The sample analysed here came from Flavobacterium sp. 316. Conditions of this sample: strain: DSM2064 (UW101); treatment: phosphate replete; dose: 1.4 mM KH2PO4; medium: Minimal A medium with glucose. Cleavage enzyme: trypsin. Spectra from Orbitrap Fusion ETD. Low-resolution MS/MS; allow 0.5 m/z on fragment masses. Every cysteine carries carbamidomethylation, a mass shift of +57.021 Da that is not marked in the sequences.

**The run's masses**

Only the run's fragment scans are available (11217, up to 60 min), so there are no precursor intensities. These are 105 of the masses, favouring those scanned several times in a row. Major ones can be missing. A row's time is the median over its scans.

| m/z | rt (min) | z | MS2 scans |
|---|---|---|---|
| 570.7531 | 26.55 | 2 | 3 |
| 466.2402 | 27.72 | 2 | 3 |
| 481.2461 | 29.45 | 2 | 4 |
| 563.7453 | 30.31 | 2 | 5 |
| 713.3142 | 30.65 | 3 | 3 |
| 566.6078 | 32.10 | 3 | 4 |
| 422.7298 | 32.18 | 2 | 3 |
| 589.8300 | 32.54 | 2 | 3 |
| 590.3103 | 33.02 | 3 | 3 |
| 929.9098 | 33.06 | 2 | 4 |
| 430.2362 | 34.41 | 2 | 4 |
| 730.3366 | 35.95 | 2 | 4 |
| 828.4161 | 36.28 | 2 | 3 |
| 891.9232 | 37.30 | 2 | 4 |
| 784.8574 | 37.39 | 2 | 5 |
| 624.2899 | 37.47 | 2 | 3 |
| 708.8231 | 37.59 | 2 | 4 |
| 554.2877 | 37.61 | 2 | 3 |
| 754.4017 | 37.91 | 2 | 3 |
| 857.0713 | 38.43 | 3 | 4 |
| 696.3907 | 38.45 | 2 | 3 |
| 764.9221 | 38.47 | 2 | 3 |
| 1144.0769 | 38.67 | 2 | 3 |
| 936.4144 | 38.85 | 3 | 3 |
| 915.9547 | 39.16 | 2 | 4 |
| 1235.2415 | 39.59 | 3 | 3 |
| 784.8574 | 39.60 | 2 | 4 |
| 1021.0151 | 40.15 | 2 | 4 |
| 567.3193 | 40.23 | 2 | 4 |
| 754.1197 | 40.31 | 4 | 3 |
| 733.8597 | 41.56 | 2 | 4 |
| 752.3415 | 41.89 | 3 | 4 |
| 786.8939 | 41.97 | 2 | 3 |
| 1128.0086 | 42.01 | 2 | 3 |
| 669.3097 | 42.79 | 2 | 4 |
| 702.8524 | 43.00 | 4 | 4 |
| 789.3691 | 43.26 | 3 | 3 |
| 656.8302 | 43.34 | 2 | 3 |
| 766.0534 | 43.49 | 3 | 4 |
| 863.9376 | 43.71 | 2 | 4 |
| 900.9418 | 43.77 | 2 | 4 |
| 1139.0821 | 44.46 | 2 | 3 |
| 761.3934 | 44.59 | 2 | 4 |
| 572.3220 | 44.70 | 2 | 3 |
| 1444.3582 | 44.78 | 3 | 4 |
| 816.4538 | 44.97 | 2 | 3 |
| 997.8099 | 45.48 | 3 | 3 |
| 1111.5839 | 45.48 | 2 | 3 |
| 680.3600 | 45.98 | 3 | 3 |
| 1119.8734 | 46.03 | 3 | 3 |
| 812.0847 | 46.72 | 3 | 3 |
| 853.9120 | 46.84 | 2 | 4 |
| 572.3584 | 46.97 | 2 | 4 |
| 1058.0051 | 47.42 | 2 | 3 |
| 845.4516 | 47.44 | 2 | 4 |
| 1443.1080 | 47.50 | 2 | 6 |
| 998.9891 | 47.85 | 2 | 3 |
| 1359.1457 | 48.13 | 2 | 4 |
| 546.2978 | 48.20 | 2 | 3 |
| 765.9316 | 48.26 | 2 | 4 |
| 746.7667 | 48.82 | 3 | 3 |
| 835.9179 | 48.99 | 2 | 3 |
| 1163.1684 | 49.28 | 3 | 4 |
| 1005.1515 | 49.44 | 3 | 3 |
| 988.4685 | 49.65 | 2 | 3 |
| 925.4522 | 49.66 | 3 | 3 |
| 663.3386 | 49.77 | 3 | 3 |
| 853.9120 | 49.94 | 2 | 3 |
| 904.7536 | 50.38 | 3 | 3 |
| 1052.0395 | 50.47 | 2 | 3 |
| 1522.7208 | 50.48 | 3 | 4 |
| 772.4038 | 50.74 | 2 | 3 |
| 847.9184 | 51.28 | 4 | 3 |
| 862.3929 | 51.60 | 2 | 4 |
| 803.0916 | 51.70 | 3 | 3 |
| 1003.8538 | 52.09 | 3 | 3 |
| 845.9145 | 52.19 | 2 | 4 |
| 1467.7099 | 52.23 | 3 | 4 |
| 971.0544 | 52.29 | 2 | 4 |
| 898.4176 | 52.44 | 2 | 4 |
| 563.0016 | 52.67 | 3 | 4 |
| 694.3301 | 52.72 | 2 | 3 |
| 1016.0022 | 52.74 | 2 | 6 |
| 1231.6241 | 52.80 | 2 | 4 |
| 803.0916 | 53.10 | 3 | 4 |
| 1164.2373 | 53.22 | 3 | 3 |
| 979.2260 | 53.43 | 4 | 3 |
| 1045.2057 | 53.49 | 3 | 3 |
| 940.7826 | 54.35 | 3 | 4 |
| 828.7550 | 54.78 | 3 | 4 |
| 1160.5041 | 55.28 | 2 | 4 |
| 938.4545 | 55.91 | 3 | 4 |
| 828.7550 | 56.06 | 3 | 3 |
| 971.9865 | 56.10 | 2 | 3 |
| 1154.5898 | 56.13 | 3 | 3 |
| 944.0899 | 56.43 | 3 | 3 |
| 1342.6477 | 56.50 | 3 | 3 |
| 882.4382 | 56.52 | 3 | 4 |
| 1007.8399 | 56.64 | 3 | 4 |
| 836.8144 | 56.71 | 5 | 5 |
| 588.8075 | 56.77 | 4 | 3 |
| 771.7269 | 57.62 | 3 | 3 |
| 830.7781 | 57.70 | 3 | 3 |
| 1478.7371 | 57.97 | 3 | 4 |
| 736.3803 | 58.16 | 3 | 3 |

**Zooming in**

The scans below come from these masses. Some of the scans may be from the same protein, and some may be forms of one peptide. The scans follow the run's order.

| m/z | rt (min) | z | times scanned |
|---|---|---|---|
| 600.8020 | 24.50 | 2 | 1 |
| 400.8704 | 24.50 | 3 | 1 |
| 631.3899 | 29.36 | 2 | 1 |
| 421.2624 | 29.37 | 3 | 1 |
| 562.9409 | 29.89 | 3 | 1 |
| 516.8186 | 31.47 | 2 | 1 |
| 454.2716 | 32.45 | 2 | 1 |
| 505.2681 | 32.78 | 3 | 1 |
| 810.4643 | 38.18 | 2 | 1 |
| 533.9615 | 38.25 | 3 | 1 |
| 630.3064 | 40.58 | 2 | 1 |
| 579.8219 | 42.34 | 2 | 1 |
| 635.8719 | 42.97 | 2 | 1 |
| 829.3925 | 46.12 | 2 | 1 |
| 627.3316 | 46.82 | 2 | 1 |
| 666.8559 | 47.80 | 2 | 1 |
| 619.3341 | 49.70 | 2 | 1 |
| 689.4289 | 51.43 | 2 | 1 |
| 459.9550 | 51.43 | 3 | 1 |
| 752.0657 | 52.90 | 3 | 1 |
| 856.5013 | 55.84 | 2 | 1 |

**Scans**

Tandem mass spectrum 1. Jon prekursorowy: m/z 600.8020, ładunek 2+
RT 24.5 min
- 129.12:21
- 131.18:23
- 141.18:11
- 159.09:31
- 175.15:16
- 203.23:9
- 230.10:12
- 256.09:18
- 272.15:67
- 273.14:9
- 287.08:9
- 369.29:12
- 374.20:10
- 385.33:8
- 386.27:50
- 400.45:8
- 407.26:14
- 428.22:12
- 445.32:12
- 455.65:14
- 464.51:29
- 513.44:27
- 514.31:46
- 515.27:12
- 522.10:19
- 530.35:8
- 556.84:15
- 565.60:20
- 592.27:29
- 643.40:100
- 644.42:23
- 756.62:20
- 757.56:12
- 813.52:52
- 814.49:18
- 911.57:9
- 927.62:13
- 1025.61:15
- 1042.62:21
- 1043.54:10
ID: ASDNGIEKNPR
Estimated confidence: almost certain
Protein: SusD family protein (BB050_03802, A0AAC9D554, Flavobacterium anhuiense)
Ions assigned:
m/z 131.18: a2
m/z 141.18: b2-H2O
m/z 159.09: b2
m/z 175.15: y1
m/z 256.09: b3-H2O
m/z 272.15: y2
m/z 369.29: y3-NH3
m/z 386.27: y3
m/z 407.26: y7++
m/z 428.22: b5-NH3
m/z 445.32: b5
m/z 464.51: y8++
m/z 514.31: y4
m/z 515.27: y4 iso1
m/z 522.10: y9++
m/z 530.35: a6
m/z 565.60: y10++
m/z 643.40: y5
m/z 644.42: y5 iso1
m/z 756.62: y6
m/z 757.56: y6 iso1
m/z 813.52: y7
m/z 814.49: y7 iso1
m/z 927.62: y8
m/z 1042.62: y9
m/z 1043.54: y9 iso1

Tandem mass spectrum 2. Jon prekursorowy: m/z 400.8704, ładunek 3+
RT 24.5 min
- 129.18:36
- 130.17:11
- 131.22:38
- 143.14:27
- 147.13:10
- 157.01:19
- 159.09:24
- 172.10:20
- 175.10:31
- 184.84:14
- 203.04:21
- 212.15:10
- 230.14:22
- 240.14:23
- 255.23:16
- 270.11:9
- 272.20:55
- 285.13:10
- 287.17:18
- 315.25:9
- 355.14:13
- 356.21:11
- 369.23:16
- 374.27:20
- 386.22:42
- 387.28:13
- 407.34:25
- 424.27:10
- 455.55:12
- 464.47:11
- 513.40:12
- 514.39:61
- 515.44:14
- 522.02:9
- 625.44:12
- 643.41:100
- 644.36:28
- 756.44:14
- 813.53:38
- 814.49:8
The same neutral mass as scan 1, at another charge and at about the same time. The peaks in common include that scan's y3, y4, y5, y6, y7, y7++, y8++ and y9++.
ID: ASDNGIEKNPR
Estimated confidence: almost certain
Protein: SusD family protein (BB050_03802, A0AAC9D554, Flavobacterium anhuiense)
Ions assigned:
m/z 131.22: a2
m/z 159.09: b2
m/z 175.10: y1
m/z 272.20: y2
m/z 369.23: y3-NH3
m/z 386.22: y3
m/z 387.28: y3 iso1
m/z 407.34: y7++
m/z 464.47: y8++
m/z 514.39: y4
m/z 515.44: y4 iso1
m/z 522.02: y9++
m/z 643.41: y5
m/z 644.36: y5 iso1
m/z 756.44: y6
m/z 813.53: y7
m/z 814.49: y7 iso1

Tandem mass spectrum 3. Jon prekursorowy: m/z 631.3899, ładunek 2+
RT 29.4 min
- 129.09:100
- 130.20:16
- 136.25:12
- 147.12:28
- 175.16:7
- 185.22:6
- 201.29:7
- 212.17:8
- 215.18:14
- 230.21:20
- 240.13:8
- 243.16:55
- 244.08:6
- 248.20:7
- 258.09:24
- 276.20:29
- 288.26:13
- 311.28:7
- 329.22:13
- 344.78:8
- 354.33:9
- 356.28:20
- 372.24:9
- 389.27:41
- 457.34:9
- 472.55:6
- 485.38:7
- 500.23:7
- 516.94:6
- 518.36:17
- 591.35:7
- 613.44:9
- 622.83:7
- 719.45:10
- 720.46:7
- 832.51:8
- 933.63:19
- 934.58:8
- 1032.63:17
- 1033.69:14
ID: TKVTIKETLTK
Estimated confidence: almost certain
Protein: Lipoprotein (NU08_3692, A0A444VUN1, Flavobacterium anhuiense)
Ions assigned:
m/z 129.09: y1-H2O
m/z 147.12: y1
m/z 212.17: b2-H2O
m/z 230.21: b2
m/z 248.20: y2
m/z 311.28: b3-H2O
m/z 329.22: b3
m/z 516.94: y9++
m/z 591.35: y5
m/z 719.45: y6
m/z 832.51: y7
m/z 933.63: y8
m/z 934.58: y8 iso1
m/z 1032.63: y9
m/z 1033.69: y9 iso1

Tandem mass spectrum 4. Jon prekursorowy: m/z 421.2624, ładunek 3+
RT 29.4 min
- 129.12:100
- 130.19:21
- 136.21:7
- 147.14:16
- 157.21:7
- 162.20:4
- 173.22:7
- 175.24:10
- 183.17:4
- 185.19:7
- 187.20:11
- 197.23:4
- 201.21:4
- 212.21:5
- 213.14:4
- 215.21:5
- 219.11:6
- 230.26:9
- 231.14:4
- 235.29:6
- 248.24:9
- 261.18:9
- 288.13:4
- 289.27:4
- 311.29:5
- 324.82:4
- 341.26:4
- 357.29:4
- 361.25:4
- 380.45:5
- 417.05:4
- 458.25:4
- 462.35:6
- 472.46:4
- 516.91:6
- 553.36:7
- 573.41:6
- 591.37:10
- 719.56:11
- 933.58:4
Same neutral mass as scan 3, at another charge and at about the same time. Shared peaks include scan 3's b2, y1, y2, y5, y6, y8 and y9++.
ID: TKVTIKETLTK
Estimated confidence: almost certain
Protein: Lipoprotein (NU08_3692, A0A444VUN1, Flavobacterium anhuiense)
Ions assigned:
m/z 129.12: y1-H2O
m/z 147.14: y1
m/z 212.21: b2-H2O
m/z 230.26: b2
m/z 248.24: y2
m/z 311.29: b3-H2O
m/z 361.25: y3
m/z 417.05: y7++
m/z 462.35: y4
m/z 516.91: y9++
m/z 573.41: y5-H2O
m/z 591.37: y5
m/z 719.56: y6
m/z 933.58: y8

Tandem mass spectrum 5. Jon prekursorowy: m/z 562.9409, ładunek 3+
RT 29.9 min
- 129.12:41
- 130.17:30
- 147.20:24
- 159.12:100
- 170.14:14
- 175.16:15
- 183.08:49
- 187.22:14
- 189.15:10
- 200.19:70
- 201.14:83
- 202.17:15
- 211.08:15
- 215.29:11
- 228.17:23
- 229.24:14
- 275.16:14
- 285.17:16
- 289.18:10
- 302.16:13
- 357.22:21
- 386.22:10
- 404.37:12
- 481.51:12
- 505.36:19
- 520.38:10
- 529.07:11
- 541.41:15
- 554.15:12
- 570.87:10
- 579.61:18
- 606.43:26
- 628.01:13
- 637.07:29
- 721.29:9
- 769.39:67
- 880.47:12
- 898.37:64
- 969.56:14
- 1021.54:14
ID: EVWDTSSNNLHEKK
Estimated confidence: almost certain
Protein: Leucine-rich repeat-containing protein (NU08_4541, A0A444VS38, Flavobacterium anhuiense)
Ions assigned:
m/z 129.12: y1-H2O
m/z 147.20: y1
m/z 159.12: immonium W
m/z 201.14: a2
m/z 275.16: y2
m/z 404.37: y3
m/z 529.07: y9++
m/z 541.41: y4
m/z 579.61: y10++
m/z 628.01: y11-H2O++
m/z 637.07: y11++
m/z 969.56: y8

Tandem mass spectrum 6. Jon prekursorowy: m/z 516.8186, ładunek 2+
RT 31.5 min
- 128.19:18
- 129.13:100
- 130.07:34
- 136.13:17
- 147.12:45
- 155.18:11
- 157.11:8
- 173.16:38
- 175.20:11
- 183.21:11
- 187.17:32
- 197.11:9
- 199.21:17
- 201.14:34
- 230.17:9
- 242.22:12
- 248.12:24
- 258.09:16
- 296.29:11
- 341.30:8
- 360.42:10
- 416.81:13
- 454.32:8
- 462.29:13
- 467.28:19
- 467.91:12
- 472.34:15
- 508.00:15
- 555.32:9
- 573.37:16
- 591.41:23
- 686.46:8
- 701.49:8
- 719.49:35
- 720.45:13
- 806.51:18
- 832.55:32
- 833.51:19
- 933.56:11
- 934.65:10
Against scan 3, this peptide measures about 229.14 Da lighter. The peaks in common include scan 3's y1, y2, y5, y6, y7 and y8.
ID: VTIKETLTK
Estimated confidence: almost certain
Protein: Lipoprotein (NU08_3692, A0A444VUN1, Flavobacterium anhuiense)
Ions assigned:
m/z 129.13: y1-H2O
m/z 147.12: y1
m/z 173.16: a2
m/z 183.21: b2-H2O
m/z 201.14: b2
m/z 230.17: y2-H2O
m/z 248.12: y2
m/z 296.29: b3-H2O or y5++
m/z 360.42: y6++
m/z 416.81: y7++
m/z 462.29: y4
m/z 467.28: y8++
m/z 508.00: precursor-H2O++
m/z 573.37: y5-H2O
m/z 591.41: y5
m/z 701.49: y6-H2O
m/z 719.49: y6
m/z 720.45: y6 iso1
m/z 832.55: y7
m/z 833.51: y7 iso1
m/z 933.56: y8

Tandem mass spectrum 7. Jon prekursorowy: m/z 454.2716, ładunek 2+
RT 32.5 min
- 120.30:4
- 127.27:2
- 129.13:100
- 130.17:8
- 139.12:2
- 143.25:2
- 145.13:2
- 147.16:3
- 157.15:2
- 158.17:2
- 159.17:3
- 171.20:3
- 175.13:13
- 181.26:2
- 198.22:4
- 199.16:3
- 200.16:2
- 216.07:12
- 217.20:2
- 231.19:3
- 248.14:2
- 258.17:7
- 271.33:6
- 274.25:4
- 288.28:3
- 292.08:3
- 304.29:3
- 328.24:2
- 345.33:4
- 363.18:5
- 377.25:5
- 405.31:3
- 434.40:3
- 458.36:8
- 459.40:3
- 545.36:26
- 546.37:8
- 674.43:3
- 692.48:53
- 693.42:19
ID: KSFLKER
Estimated confidence: highly likely
Protein: SGNH/GDSL hydrolase family protein (EJB19_05905, A0AA94JQW3, Flavobacterium columnare)
Ions assigned:
m/z 157.15: y1-H2O
m/z 175.13: y1
m/z 198.22: b2-H2O
m/z 216.07: b2
m/z 304.29: y2
m/z 345.33: b3-H2O
m/z 363.18: b3
m/z 458.36: b4-H2O
m/z 545.36: y4
m/z 546.37: y4 iso1
m/z 674.43: y5-H2O
m/z 692.48: y5
m/z 693.42: y5 iso1

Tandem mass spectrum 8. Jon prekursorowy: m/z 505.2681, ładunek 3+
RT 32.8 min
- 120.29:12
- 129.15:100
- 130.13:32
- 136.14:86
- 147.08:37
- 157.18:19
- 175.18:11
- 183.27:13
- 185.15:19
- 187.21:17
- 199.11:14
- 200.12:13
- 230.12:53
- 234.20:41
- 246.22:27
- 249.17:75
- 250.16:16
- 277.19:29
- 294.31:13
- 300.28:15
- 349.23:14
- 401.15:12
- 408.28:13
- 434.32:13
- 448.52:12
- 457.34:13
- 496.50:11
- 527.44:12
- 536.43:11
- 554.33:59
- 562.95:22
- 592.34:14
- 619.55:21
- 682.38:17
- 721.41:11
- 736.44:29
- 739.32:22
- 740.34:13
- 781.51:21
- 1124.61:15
ID: IYIADAKFDKDSK
Estimated confidence: almost certain
Protein: Methylamine dehydrogenase heavy chain (MADH) (BB050_02413, A0AAC9D0S6, Flavobacterium anhuiense)
Ions assigned:
m/z 129.15: y1-H2O
m/z 136.14: immonium Y
m/z 147.08: y1
m/z 175.18: y3++
m/z 234.20: y2
m/z 249.17: a2
m/z 277.19: b2
m/z 349.23: y3
m/z 434.32: y7++
m/z 527.44: y9++
m/z 562.95: y10++
m/z 592.34: y5
m/z 619.55: y11++
m/z 721.41: y6-H2O
m/z 739.32: y6
m/z 740.34: y6 iso1
m/z 1124.61: y10

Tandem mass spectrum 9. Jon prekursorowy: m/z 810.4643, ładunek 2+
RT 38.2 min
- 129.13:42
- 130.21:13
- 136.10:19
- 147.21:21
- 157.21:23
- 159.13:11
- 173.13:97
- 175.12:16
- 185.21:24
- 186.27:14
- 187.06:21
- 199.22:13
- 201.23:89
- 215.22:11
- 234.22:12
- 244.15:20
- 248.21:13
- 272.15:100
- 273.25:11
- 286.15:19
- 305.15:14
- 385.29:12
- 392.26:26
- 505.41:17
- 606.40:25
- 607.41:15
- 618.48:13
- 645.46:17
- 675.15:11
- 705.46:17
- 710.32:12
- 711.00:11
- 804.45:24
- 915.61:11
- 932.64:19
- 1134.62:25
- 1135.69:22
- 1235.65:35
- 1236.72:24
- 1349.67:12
ID: SIALTSDKVVTLSGTK
Estimated confidence: almost certain
Protein: LVIVD repeat protein (NU08_2333, A0A444VYU0, Flavobacterium anhuiense)
Ions assigned:
m/z 129.13: y1-H2O
m/z 147.21: y1
m/z 173.13: a2
m/z 201.23: b2
m/z 244.15: a3
m/z 248.21: y2
m/z 272.15: b3
m/z 305.15: y3
m/z 385.29: b4
m/z 392.26: y4
m/z 505.41: y5
m/z 606.40: y6
m/z 618.48: y12++
m/z 675.15: y13++
m/z 705.46: y7
m/z 710.32: y14++
m/z 804.45: y8
m/z 915.61: b9
m/z 932.64: y9
m/z 1134.62: y11
m/z 1135.69: y11 iso1
m/z 1235.65: y12
m/z 1236.72: y12 iso1

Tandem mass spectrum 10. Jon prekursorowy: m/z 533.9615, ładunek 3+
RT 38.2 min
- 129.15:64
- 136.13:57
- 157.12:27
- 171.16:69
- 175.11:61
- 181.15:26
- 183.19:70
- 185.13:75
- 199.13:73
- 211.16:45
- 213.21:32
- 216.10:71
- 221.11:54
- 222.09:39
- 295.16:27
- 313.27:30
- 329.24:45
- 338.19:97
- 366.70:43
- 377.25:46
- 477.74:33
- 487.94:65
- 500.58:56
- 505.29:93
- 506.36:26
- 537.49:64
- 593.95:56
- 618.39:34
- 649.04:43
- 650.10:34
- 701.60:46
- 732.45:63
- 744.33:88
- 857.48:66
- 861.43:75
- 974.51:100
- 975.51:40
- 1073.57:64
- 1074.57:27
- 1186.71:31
ID: TPSQLVLENIKSDR
Estimated confidence: almost certain
Protein: Intradiol ring-cleavage dioxygenase (NU08_4037, A0A444VTF9, Flavobacterium anhuiense)
Ions assigned:
m/z 157.12: y1-H2O
m/z 171.16: a2
m/z 175.11: y1
m/z 181.15: b2-H2O
m/z 199.13: b2
m/z 366.70: y6++
m/z 377.25: y3
m/z 487.94: y8++
m/z 500.58: y13+++
m/z 505.29: y4
m/z 506.36: y4 iso1
m/z 537.49: y9++
m/z 593.95: y10++
m/z 618.39: y5
m/z 701.60: y12++
m/z 732.45: y6
m/z 861.43: y7
m/z 974.51: y8
m/z 975.51: y8 iso1
m/z 1073.57: y9
m/z 1074.57: y9 iso1
m/z 1186.71: y10

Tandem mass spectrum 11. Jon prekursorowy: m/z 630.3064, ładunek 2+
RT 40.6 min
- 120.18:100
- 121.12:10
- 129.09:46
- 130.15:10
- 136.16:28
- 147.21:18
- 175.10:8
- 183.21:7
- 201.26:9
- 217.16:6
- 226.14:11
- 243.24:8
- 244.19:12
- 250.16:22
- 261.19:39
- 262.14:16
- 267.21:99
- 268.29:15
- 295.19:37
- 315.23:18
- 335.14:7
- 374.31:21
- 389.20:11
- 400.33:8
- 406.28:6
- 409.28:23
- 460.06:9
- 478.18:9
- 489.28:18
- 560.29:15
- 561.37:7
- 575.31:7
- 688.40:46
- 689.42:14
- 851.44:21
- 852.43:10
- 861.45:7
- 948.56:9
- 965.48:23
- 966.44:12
ID: FFNYGAADINK
Estimated confidence: almost certain
Protein: Leucine-rich repeat-containing protein (NU08_4541, A0A444VS38, Flavobacterium anhuiense)
Ions assigned:
m/z 129.09: y1-H2O
m/z 136.16: immonium Y
m/z 147.21: y1
m/z 243.24: y2-H2O
m/z 244.19: y2-NH3
m/z 261.19: y2
m/z 267.21: a2
m/z 295.19: b2
m/z 374.31: y3
m/z 409.28: b3
m/z 489.28: y4
m/z 560.29: y5
m/z 561.37: y5 iso1
m/z 688.40: y7
m/z 689.42: y7 iso1
m/z 851.44: y8
m/z 852.43: y8 iso1
m/z 948.56: y9-NH3
m/z 965.48: y9
m/z 966.44: y9 iso1

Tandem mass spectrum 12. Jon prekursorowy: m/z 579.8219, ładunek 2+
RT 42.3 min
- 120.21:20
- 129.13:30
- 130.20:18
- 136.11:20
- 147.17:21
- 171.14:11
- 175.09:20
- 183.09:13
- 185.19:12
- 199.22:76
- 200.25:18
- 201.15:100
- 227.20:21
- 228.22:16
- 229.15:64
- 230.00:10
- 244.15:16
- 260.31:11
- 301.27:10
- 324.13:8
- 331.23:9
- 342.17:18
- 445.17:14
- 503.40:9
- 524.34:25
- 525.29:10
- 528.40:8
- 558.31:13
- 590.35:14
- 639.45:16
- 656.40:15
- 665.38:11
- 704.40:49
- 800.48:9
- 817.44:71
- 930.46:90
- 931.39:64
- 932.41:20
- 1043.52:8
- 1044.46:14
ID: unassigned

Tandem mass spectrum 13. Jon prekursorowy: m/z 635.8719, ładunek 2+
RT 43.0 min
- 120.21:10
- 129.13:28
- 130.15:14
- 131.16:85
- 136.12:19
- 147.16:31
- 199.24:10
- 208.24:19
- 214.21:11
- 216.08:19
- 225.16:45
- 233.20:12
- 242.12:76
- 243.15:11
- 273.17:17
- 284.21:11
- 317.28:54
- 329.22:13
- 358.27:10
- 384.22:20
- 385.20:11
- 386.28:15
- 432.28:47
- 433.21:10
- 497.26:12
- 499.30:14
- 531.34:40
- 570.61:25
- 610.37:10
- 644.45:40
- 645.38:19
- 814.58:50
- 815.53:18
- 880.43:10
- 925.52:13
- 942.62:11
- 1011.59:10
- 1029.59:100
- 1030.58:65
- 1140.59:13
ID: [Acetyl]-AQSALLNASILK
Estimated confidence: almost certain
Protein: Succinate dehydrogenase/fumarate reductase cytochrome b subunit (NU08_1660, A0A444W0W6, Flavobacterium anhuiense)
Ions assigned:
m/z 129.13: y1-H2O
m/z 147.16: y1
m/z 214.21: a2
m/z 225.16: b2-NH3
m/z 242.12: b2
m/z 329.22: b3
m/z 531.34: y5
m/z 645.38: y6
m/z 880.43: b9-H2O
m/z 925.52: y9-NH3
m/z 942.62: y9
m/z 1011.59: b10
m/z 1029.59: y10
m/z 1030.58: y10 iso1
m/z 1140.59: y11-NH3

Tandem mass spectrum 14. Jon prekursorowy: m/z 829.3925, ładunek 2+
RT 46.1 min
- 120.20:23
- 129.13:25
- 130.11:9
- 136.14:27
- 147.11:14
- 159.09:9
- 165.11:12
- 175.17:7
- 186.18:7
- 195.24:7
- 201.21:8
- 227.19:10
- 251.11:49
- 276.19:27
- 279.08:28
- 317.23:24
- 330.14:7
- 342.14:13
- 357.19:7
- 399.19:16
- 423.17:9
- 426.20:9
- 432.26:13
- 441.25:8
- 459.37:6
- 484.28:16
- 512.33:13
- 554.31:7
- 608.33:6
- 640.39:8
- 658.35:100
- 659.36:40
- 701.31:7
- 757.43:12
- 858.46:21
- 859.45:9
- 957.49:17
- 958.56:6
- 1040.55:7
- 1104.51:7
ID: DYFQM[Oxidation]VTVPEDGIK
Estimated confidence: almost certain
Protein: Leucine-rich repeat-containing protein (NU08_4541, A0A444VS38, Flavobacterium anhuiense)
Ions assigned:
m/z 120.20: immonium F
m/z 129.13: y1-H2O
m/z 136.14: immonium Y
m/z 147.11: y1
m/z 251.11: a2
m/z 279.08: b2
m/z 317.23: y3
m/z 426.20: b3
m/z 432.26: y4
m/z 554.31: b4
m/z 640.39: y6-H2O
m/z 658.35: y6
m/z 659.36: y6 iso1
m/z 701.31: b5
m/z 757.43: y7
m/z 858.46: y8
m/z 859.45: y8 iso1
m/z 957.49: y9
m/z 958.56: y9 iso1
m/z 1104.51: y10

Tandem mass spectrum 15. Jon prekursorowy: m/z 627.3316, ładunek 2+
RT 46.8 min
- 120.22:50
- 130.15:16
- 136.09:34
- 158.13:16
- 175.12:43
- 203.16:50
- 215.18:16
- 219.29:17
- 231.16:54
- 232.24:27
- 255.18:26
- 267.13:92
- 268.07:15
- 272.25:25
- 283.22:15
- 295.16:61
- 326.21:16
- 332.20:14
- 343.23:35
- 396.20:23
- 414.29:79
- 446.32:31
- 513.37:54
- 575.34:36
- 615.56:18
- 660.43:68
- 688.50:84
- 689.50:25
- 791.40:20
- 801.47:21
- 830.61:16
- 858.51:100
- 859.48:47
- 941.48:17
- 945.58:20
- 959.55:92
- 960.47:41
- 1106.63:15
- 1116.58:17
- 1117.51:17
ID: M[Oxidation]FTGIIETLGR
Estimated confidence: almost certain
Protein: Riboflavin synthase (NU08_1648, A0A444W0B8, Flavobacterium anhuiense)
Ions assigned:
m/z 158.13: y1-NH3
m/z 175.12: y1
m/z 215.18: y2-NH3
m/z 267.13: a2
m/z 295.16: b2
m/z 396.20: b3
m/z 446.32: y4
m/z 575.34: y5
m/z 688.50: y6
m/z 689.50: y6 iso1
m/z 801.47: y7
m/z 858.51: y8
m/z 859.48: y8 iso1
m/z 941.48: y9-H2O
m/z 959.55: y9
m/z 960.47: y9 iso1
m/z 1106.63: y10

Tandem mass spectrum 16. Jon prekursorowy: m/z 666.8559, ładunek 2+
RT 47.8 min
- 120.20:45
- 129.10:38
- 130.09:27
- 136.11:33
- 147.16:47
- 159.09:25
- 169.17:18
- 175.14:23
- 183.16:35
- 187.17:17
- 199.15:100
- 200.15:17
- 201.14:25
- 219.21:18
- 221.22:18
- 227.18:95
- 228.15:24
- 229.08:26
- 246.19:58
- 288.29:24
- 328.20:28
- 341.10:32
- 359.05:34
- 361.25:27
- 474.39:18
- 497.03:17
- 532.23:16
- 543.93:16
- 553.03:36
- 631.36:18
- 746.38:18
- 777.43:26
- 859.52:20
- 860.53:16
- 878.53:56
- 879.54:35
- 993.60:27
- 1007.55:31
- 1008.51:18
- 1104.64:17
ID: IDPETGFVLDVK
Estimated confidence: almost certain
Protein: 6-carboxy-5,6,7,8-tetrahydropterin synthase (queD, A0A1G5JBT9, Flavobacterium anhuiense)
Ions assigned:
m/z 120.20: immonium F
m/z 129.10: y1-H2O
m/z 147.16: y1
m/z 201.14: a2
m/z 229.08: b2
m/z 246.19: y2
m/z 361.25: y3
m/z 474.39: y4
m/z 543.93: y10-H2O++
m/z 553.03: y10++
m/z 777.43: y7
m/z 859.52: b8
m/z 878.53: y8
m/z 879.54: y8 iso1
m/z 1007.55: y9
m/z 1008.51: y9 iso1
m/z 1104.64: y10

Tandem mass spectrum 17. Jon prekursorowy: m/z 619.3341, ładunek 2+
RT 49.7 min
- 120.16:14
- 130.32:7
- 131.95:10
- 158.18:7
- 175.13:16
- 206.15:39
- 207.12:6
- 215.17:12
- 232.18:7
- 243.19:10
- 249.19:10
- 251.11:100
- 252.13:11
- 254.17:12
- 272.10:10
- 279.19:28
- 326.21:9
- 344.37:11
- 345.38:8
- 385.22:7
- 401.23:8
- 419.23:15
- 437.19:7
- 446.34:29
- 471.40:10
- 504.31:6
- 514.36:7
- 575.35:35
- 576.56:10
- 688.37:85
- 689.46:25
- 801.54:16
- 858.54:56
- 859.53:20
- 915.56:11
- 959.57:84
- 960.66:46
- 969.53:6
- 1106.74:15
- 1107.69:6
Compared with scan 15, this peptide measures about 15.99 Da lighter. Shared peaks include scan 15's y1, y4, y5, y6, y7, y8, y9 and y10. Moved by the same mass: scan 15's b2 to 279.19.
ID: MFTGIIETLGR
Estimated confidence: almost certain
Protein: Riboflavin synthase (NU08_1648, A0A444W0B8, Flavobacterium anhuiense)
Ions assigned:
m/z 120.16: immonium F
m/z 158.18: y1-NH3
m/z 175.13: y1
m/z 215.17: y2-NH3
m/z 232.18: y2
m/z 251.11: a2
m/z 279.19: b2
m/z 401.23: y7++
m/z 419.23: b4-H2O
m/z 437.19: b4
m/z 446.34: y4
m/z 471.40: y9-H2O++
m/z 575.35: y5
m/z 688.37: y6
m/z 689.46: y6 iso1
m/z 801.54: y7
m/z 858.54: y8
m/z 859.53: y8 iso1
m/z 959.57: y9
m/z 960.66: y9 iso1
m/z 1106.74: y10
m/z 1107.69: y10 iso1

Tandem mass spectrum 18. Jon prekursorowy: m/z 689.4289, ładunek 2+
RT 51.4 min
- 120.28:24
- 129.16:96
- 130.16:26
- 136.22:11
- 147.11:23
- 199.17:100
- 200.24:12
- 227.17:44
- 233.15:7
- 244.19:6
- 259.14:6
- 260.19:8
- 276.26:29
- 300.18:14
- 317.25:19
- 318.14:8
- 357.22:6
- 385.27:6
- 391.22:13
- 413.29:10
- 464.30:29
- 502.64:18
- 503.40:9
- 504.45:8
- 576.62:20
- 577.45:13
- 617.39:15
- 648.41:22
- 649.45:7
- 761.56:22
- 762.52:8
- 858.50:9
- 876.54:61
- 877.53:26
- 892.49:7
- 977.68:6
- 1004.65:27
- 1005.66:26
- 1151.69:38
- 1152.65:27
ID: LIFKDIALFGIK
Estimated confidence: almost certain
Protein: Leucine-rich repeat-containing protein (NU08_4541, A0A444VS38, Flavobacterium anhuiense)
Ions assigned:
m/z 120.28: immonium F
m/z 129.16: y1-H2O
m/z 147.11: y1
m/z 199.17: a2
m/z 227.17: b2
m/z 260.19: y2
m/z 300.18: y3-NH3
m/z 317.25: y3
m/z 464.30: y4
m/z 576.62: y10++
m/z 617.39: b5
m/z 648.41: y6
m/z 649.45: y6 iso1
m/z 761.56: y7
m/z 762.52: y7 iso1
m/z 858.50: y8-H2O
m/z 876.54: y8
m/z 877.53: y8 iso1
m/z 1004.65: y9
m/z 1151.69: y10
m/z 1152.65: y10 iso1

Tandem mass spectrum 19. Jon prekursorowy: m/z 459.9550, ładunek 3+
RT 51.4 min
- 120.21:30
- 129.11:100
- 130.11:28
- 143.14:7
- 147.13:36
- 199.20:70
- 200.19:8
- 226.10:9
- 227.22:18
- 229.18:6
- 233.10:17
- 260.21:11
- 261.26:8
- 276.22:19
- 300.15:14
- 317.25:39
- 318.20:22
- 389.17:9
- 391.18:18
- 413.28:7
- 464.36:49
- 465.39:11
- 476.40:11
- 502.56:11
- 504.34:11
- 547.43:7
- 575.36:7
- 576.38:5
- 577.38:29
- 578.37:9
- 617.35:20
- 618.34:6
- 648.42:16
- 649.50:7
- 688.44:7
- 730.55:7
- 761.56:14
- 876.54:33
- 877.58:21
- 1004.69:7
The same neutral mass as scan 18, at another charge and at about the same time. The peaks in common include that scan's y1, y2, y3, y4, y6, y7, y8 and y9.
ID: LIFKDIALFGIK
Estimated confidence: almost certain
Protein: Leucine-rich repeat-containing protein (NU08_4541, A0A444VS38, Flavobacterium anhuiense)
Ions assigned:
m/z 120.21: immonium F
m/z 129.11: y1-H2O
m/z 147.13: y1
m/z 199.20: a2
m/z 227.22: b2
m/z 260.21: y2
m/z 300.15: y3-NH3 or b5-H2O++
m/z 317.25: y3
m/z 464.36: y4
m/z 465.39: y4 iso1
m/z 577.38: y5
m/z 578.37: y5 iso1
m/z 617.35: b5
m/z 618.34: b5 iso1
m/z 648.42: y6
m/z 649.50: y6 iso1
m/z 730.55: b6
m/z 761.56: y7
m/z 876.54: y8
m/z 877.58: y8 iso1
m/z 1004.69: y9

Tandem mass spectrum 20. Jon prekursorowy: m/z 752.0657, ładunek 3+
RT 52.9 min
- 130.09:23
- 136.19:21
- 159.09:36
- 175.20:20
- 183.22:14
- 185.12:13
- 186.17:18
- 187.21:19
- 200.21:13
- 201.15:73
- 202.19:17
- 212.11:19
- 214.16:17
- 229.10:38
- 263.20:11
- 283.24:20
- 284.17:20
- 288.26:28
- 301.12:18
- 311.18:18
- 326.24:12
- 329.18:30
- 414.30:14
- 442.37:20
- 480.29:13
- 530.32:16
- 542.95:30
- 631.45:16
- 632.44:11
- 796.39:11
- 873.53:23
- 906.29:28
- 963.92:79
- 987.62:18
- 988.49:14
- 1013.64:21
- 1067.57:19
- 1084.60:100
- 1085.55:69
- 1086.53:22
ID: LTNILSEWNVPNNQTLELR
Estimated confidence: almost certain
Protein: Leucine-rich repeat-containing protein (NU08_4541, A0A444VS38, Flavobacterium anhuiense)
Ions assigned:
m/z 159.09: immonium W
m/z 175.20: y1
m/z 187.21: a2
m/z 288.26: y2
m/z 311.18: b3-H2O
m/z 329.18: b3
m/z 414.30: a4
m/z 442.37: b4
m/z 530.32: y4
m/z 542.95: y9++
m/z 631.45: y5
m/z 873.53: y7
m/z 963.92: y16++
m/z 987.62: y8
m/z 988.49: y8 iso1
m/z 1067.57: y9-NH3
m/z 1084.60: y9
m/z 1085.55: y9 iso1

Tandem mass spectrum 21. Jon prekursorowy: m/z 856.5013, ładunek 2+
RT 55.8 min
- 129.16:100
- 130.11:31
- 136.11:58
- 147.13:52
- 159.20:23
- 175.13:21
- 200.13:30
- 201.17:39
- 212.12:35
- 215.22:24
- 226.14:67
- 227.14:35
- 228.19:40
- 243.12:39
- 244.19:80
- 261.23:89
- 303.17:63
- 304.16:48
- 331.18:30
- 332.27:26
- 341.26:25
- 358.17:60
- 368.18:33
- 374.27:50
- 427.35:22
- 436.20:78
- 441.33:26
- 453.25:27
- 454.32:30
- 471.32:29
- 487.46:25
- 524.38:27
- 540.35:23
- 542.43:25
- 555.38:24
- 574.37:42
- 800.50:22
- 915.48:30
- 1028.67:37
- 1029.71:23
ID: DKNLNVLDIISLINK
Estimated confidence: almost certain
Protein: Leucine-rich repeat-containing protein (NU08_4541, A0A444VS38, Flavobacterium anhuiense)
Ions assigned:
m/z 129.16: y1-H2O
m/z 147.13: y1
m/z 226.14: b2-H2O
m/z 243.12: y2-H2O
m/z 244.19: b2
m/z 261.23: y2
m/z 341.26: b3-NH3
m/z 358.17: b3
m/z 374.27: y3
m/z 453.25: b4-H2O
m/z 454.32: b4-NH3
m/z 471.32: b4
m/z 487.46: y4
m/z 555.38: y10-H2O++
m/z 574.37: y5
m/z 800.50: y7
m/z 915.48: y8
m/z 1028.67: y9
m/z 1029.71: y9 iso1

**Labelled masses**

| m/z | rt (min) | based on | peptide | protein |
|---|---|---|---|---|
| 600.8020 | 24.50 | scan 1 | ASDNGIEKNPR | SusD family protein (A0AAC9D554) |
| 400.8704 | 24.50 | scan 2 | ASDNGIEKNPR | SusD family protein (A0AAC9D554) |
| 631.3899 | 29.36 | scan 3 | TKVTIKETLTK | Lipoprotein (A0A444VUN1) |
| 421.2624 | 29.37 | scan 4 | TKVTIKETLTK | Lipoprotein (A0A444VUN1) |
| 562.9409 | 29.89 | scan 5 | EVWDTSSNNLHEKK | Leucine-rich repeat-containing protein (A0A444VS38) |
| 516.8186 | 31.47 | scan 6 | VTIKETLTK | Lipoprotein (A0A444VUN1) |
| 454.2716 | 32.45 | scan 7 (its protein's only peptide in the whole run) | KSFLKER | SGNH/GDSL hydrolase family protein (A0AA94JQW3) (rests on one peptide) |
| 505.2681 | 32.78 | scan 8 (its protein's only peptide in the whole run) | IYIADAKFDKDSK | Methylamine dehydrogenase heavy chain (MADH) (A0AAC9D0S6) (rests on one peptide) |
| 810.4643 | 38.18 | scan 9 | SIALTSDKVVTLSGTK | LVIVD repeat protein (A0A444VYU0) |
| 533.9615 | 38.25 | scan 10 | TPSQLVLENIKSDR | Intradiol ring-cleavage dioxygenase (A0A444VTF9) |
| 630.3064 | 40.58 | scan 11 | FFNYGAADINK | Leucine-rich repeat-containing protein (A0A444VS38) |
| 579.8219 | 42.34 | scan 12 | unassigned | - |
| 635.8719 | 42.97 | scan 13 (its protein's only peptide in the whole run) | [Acetyl]-AQSALLNASILK | Succinate dehydrogenase/fumarate reductase cytochrome b subunit (A0A444W0W6) (rests on one peptide) |
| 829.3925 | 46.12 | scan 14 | DYFQM[Oxidation]VTVPEDGIK | Leucine-rich repeat-containing protein (A0A444VS38) |
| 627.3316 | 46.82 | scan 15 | M[Oxidation]FTGIIETLGR | Riboflavin synthase (A0A444W0B8) |
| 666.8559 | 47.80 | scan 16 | IDPETGFVLDVK | queD |
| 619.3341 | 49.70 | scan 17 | MFTGIIETLGR | Riboflavin synthase (A0A444W0B8) |
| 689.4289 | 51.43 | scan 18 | LIFKDIALFGIK | Leucine-rich repeat-containing protein (A0A444VS38) |
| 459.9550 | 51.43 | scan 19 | LIFKDIALFGIK | Leucine-rich repeat-containing protein (A0A444VS38) |
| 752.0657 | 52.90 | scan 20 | LTNILSEWNVPNNQTLELR | Leucine-rich repeat-containing protein (A0A444VS38) |
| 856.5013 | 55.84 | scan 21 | DKNLNVLDIISLINK | Leucine-rich repeat-containing protein (A0A444VS38) |

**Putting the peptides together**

- Scans 3, 4 and 6: 2 peptides of Lipoprotein (NU08_3692, A0A444VUN1, Flavobacterium anhuiense). These scans cover residues 148-158 of its 175 residues.
- Scans 5, 11, 14, 18, 19, 20 and 21: 6 peptides of Leucine-rich repeat-containing protein (NU08_4541, A0A444VS38, Flavobacterium anhuiense). These scans cover residues 1521-1532, 1856-1869, 1998-2030 and 2077-2102 of its 2323 residues.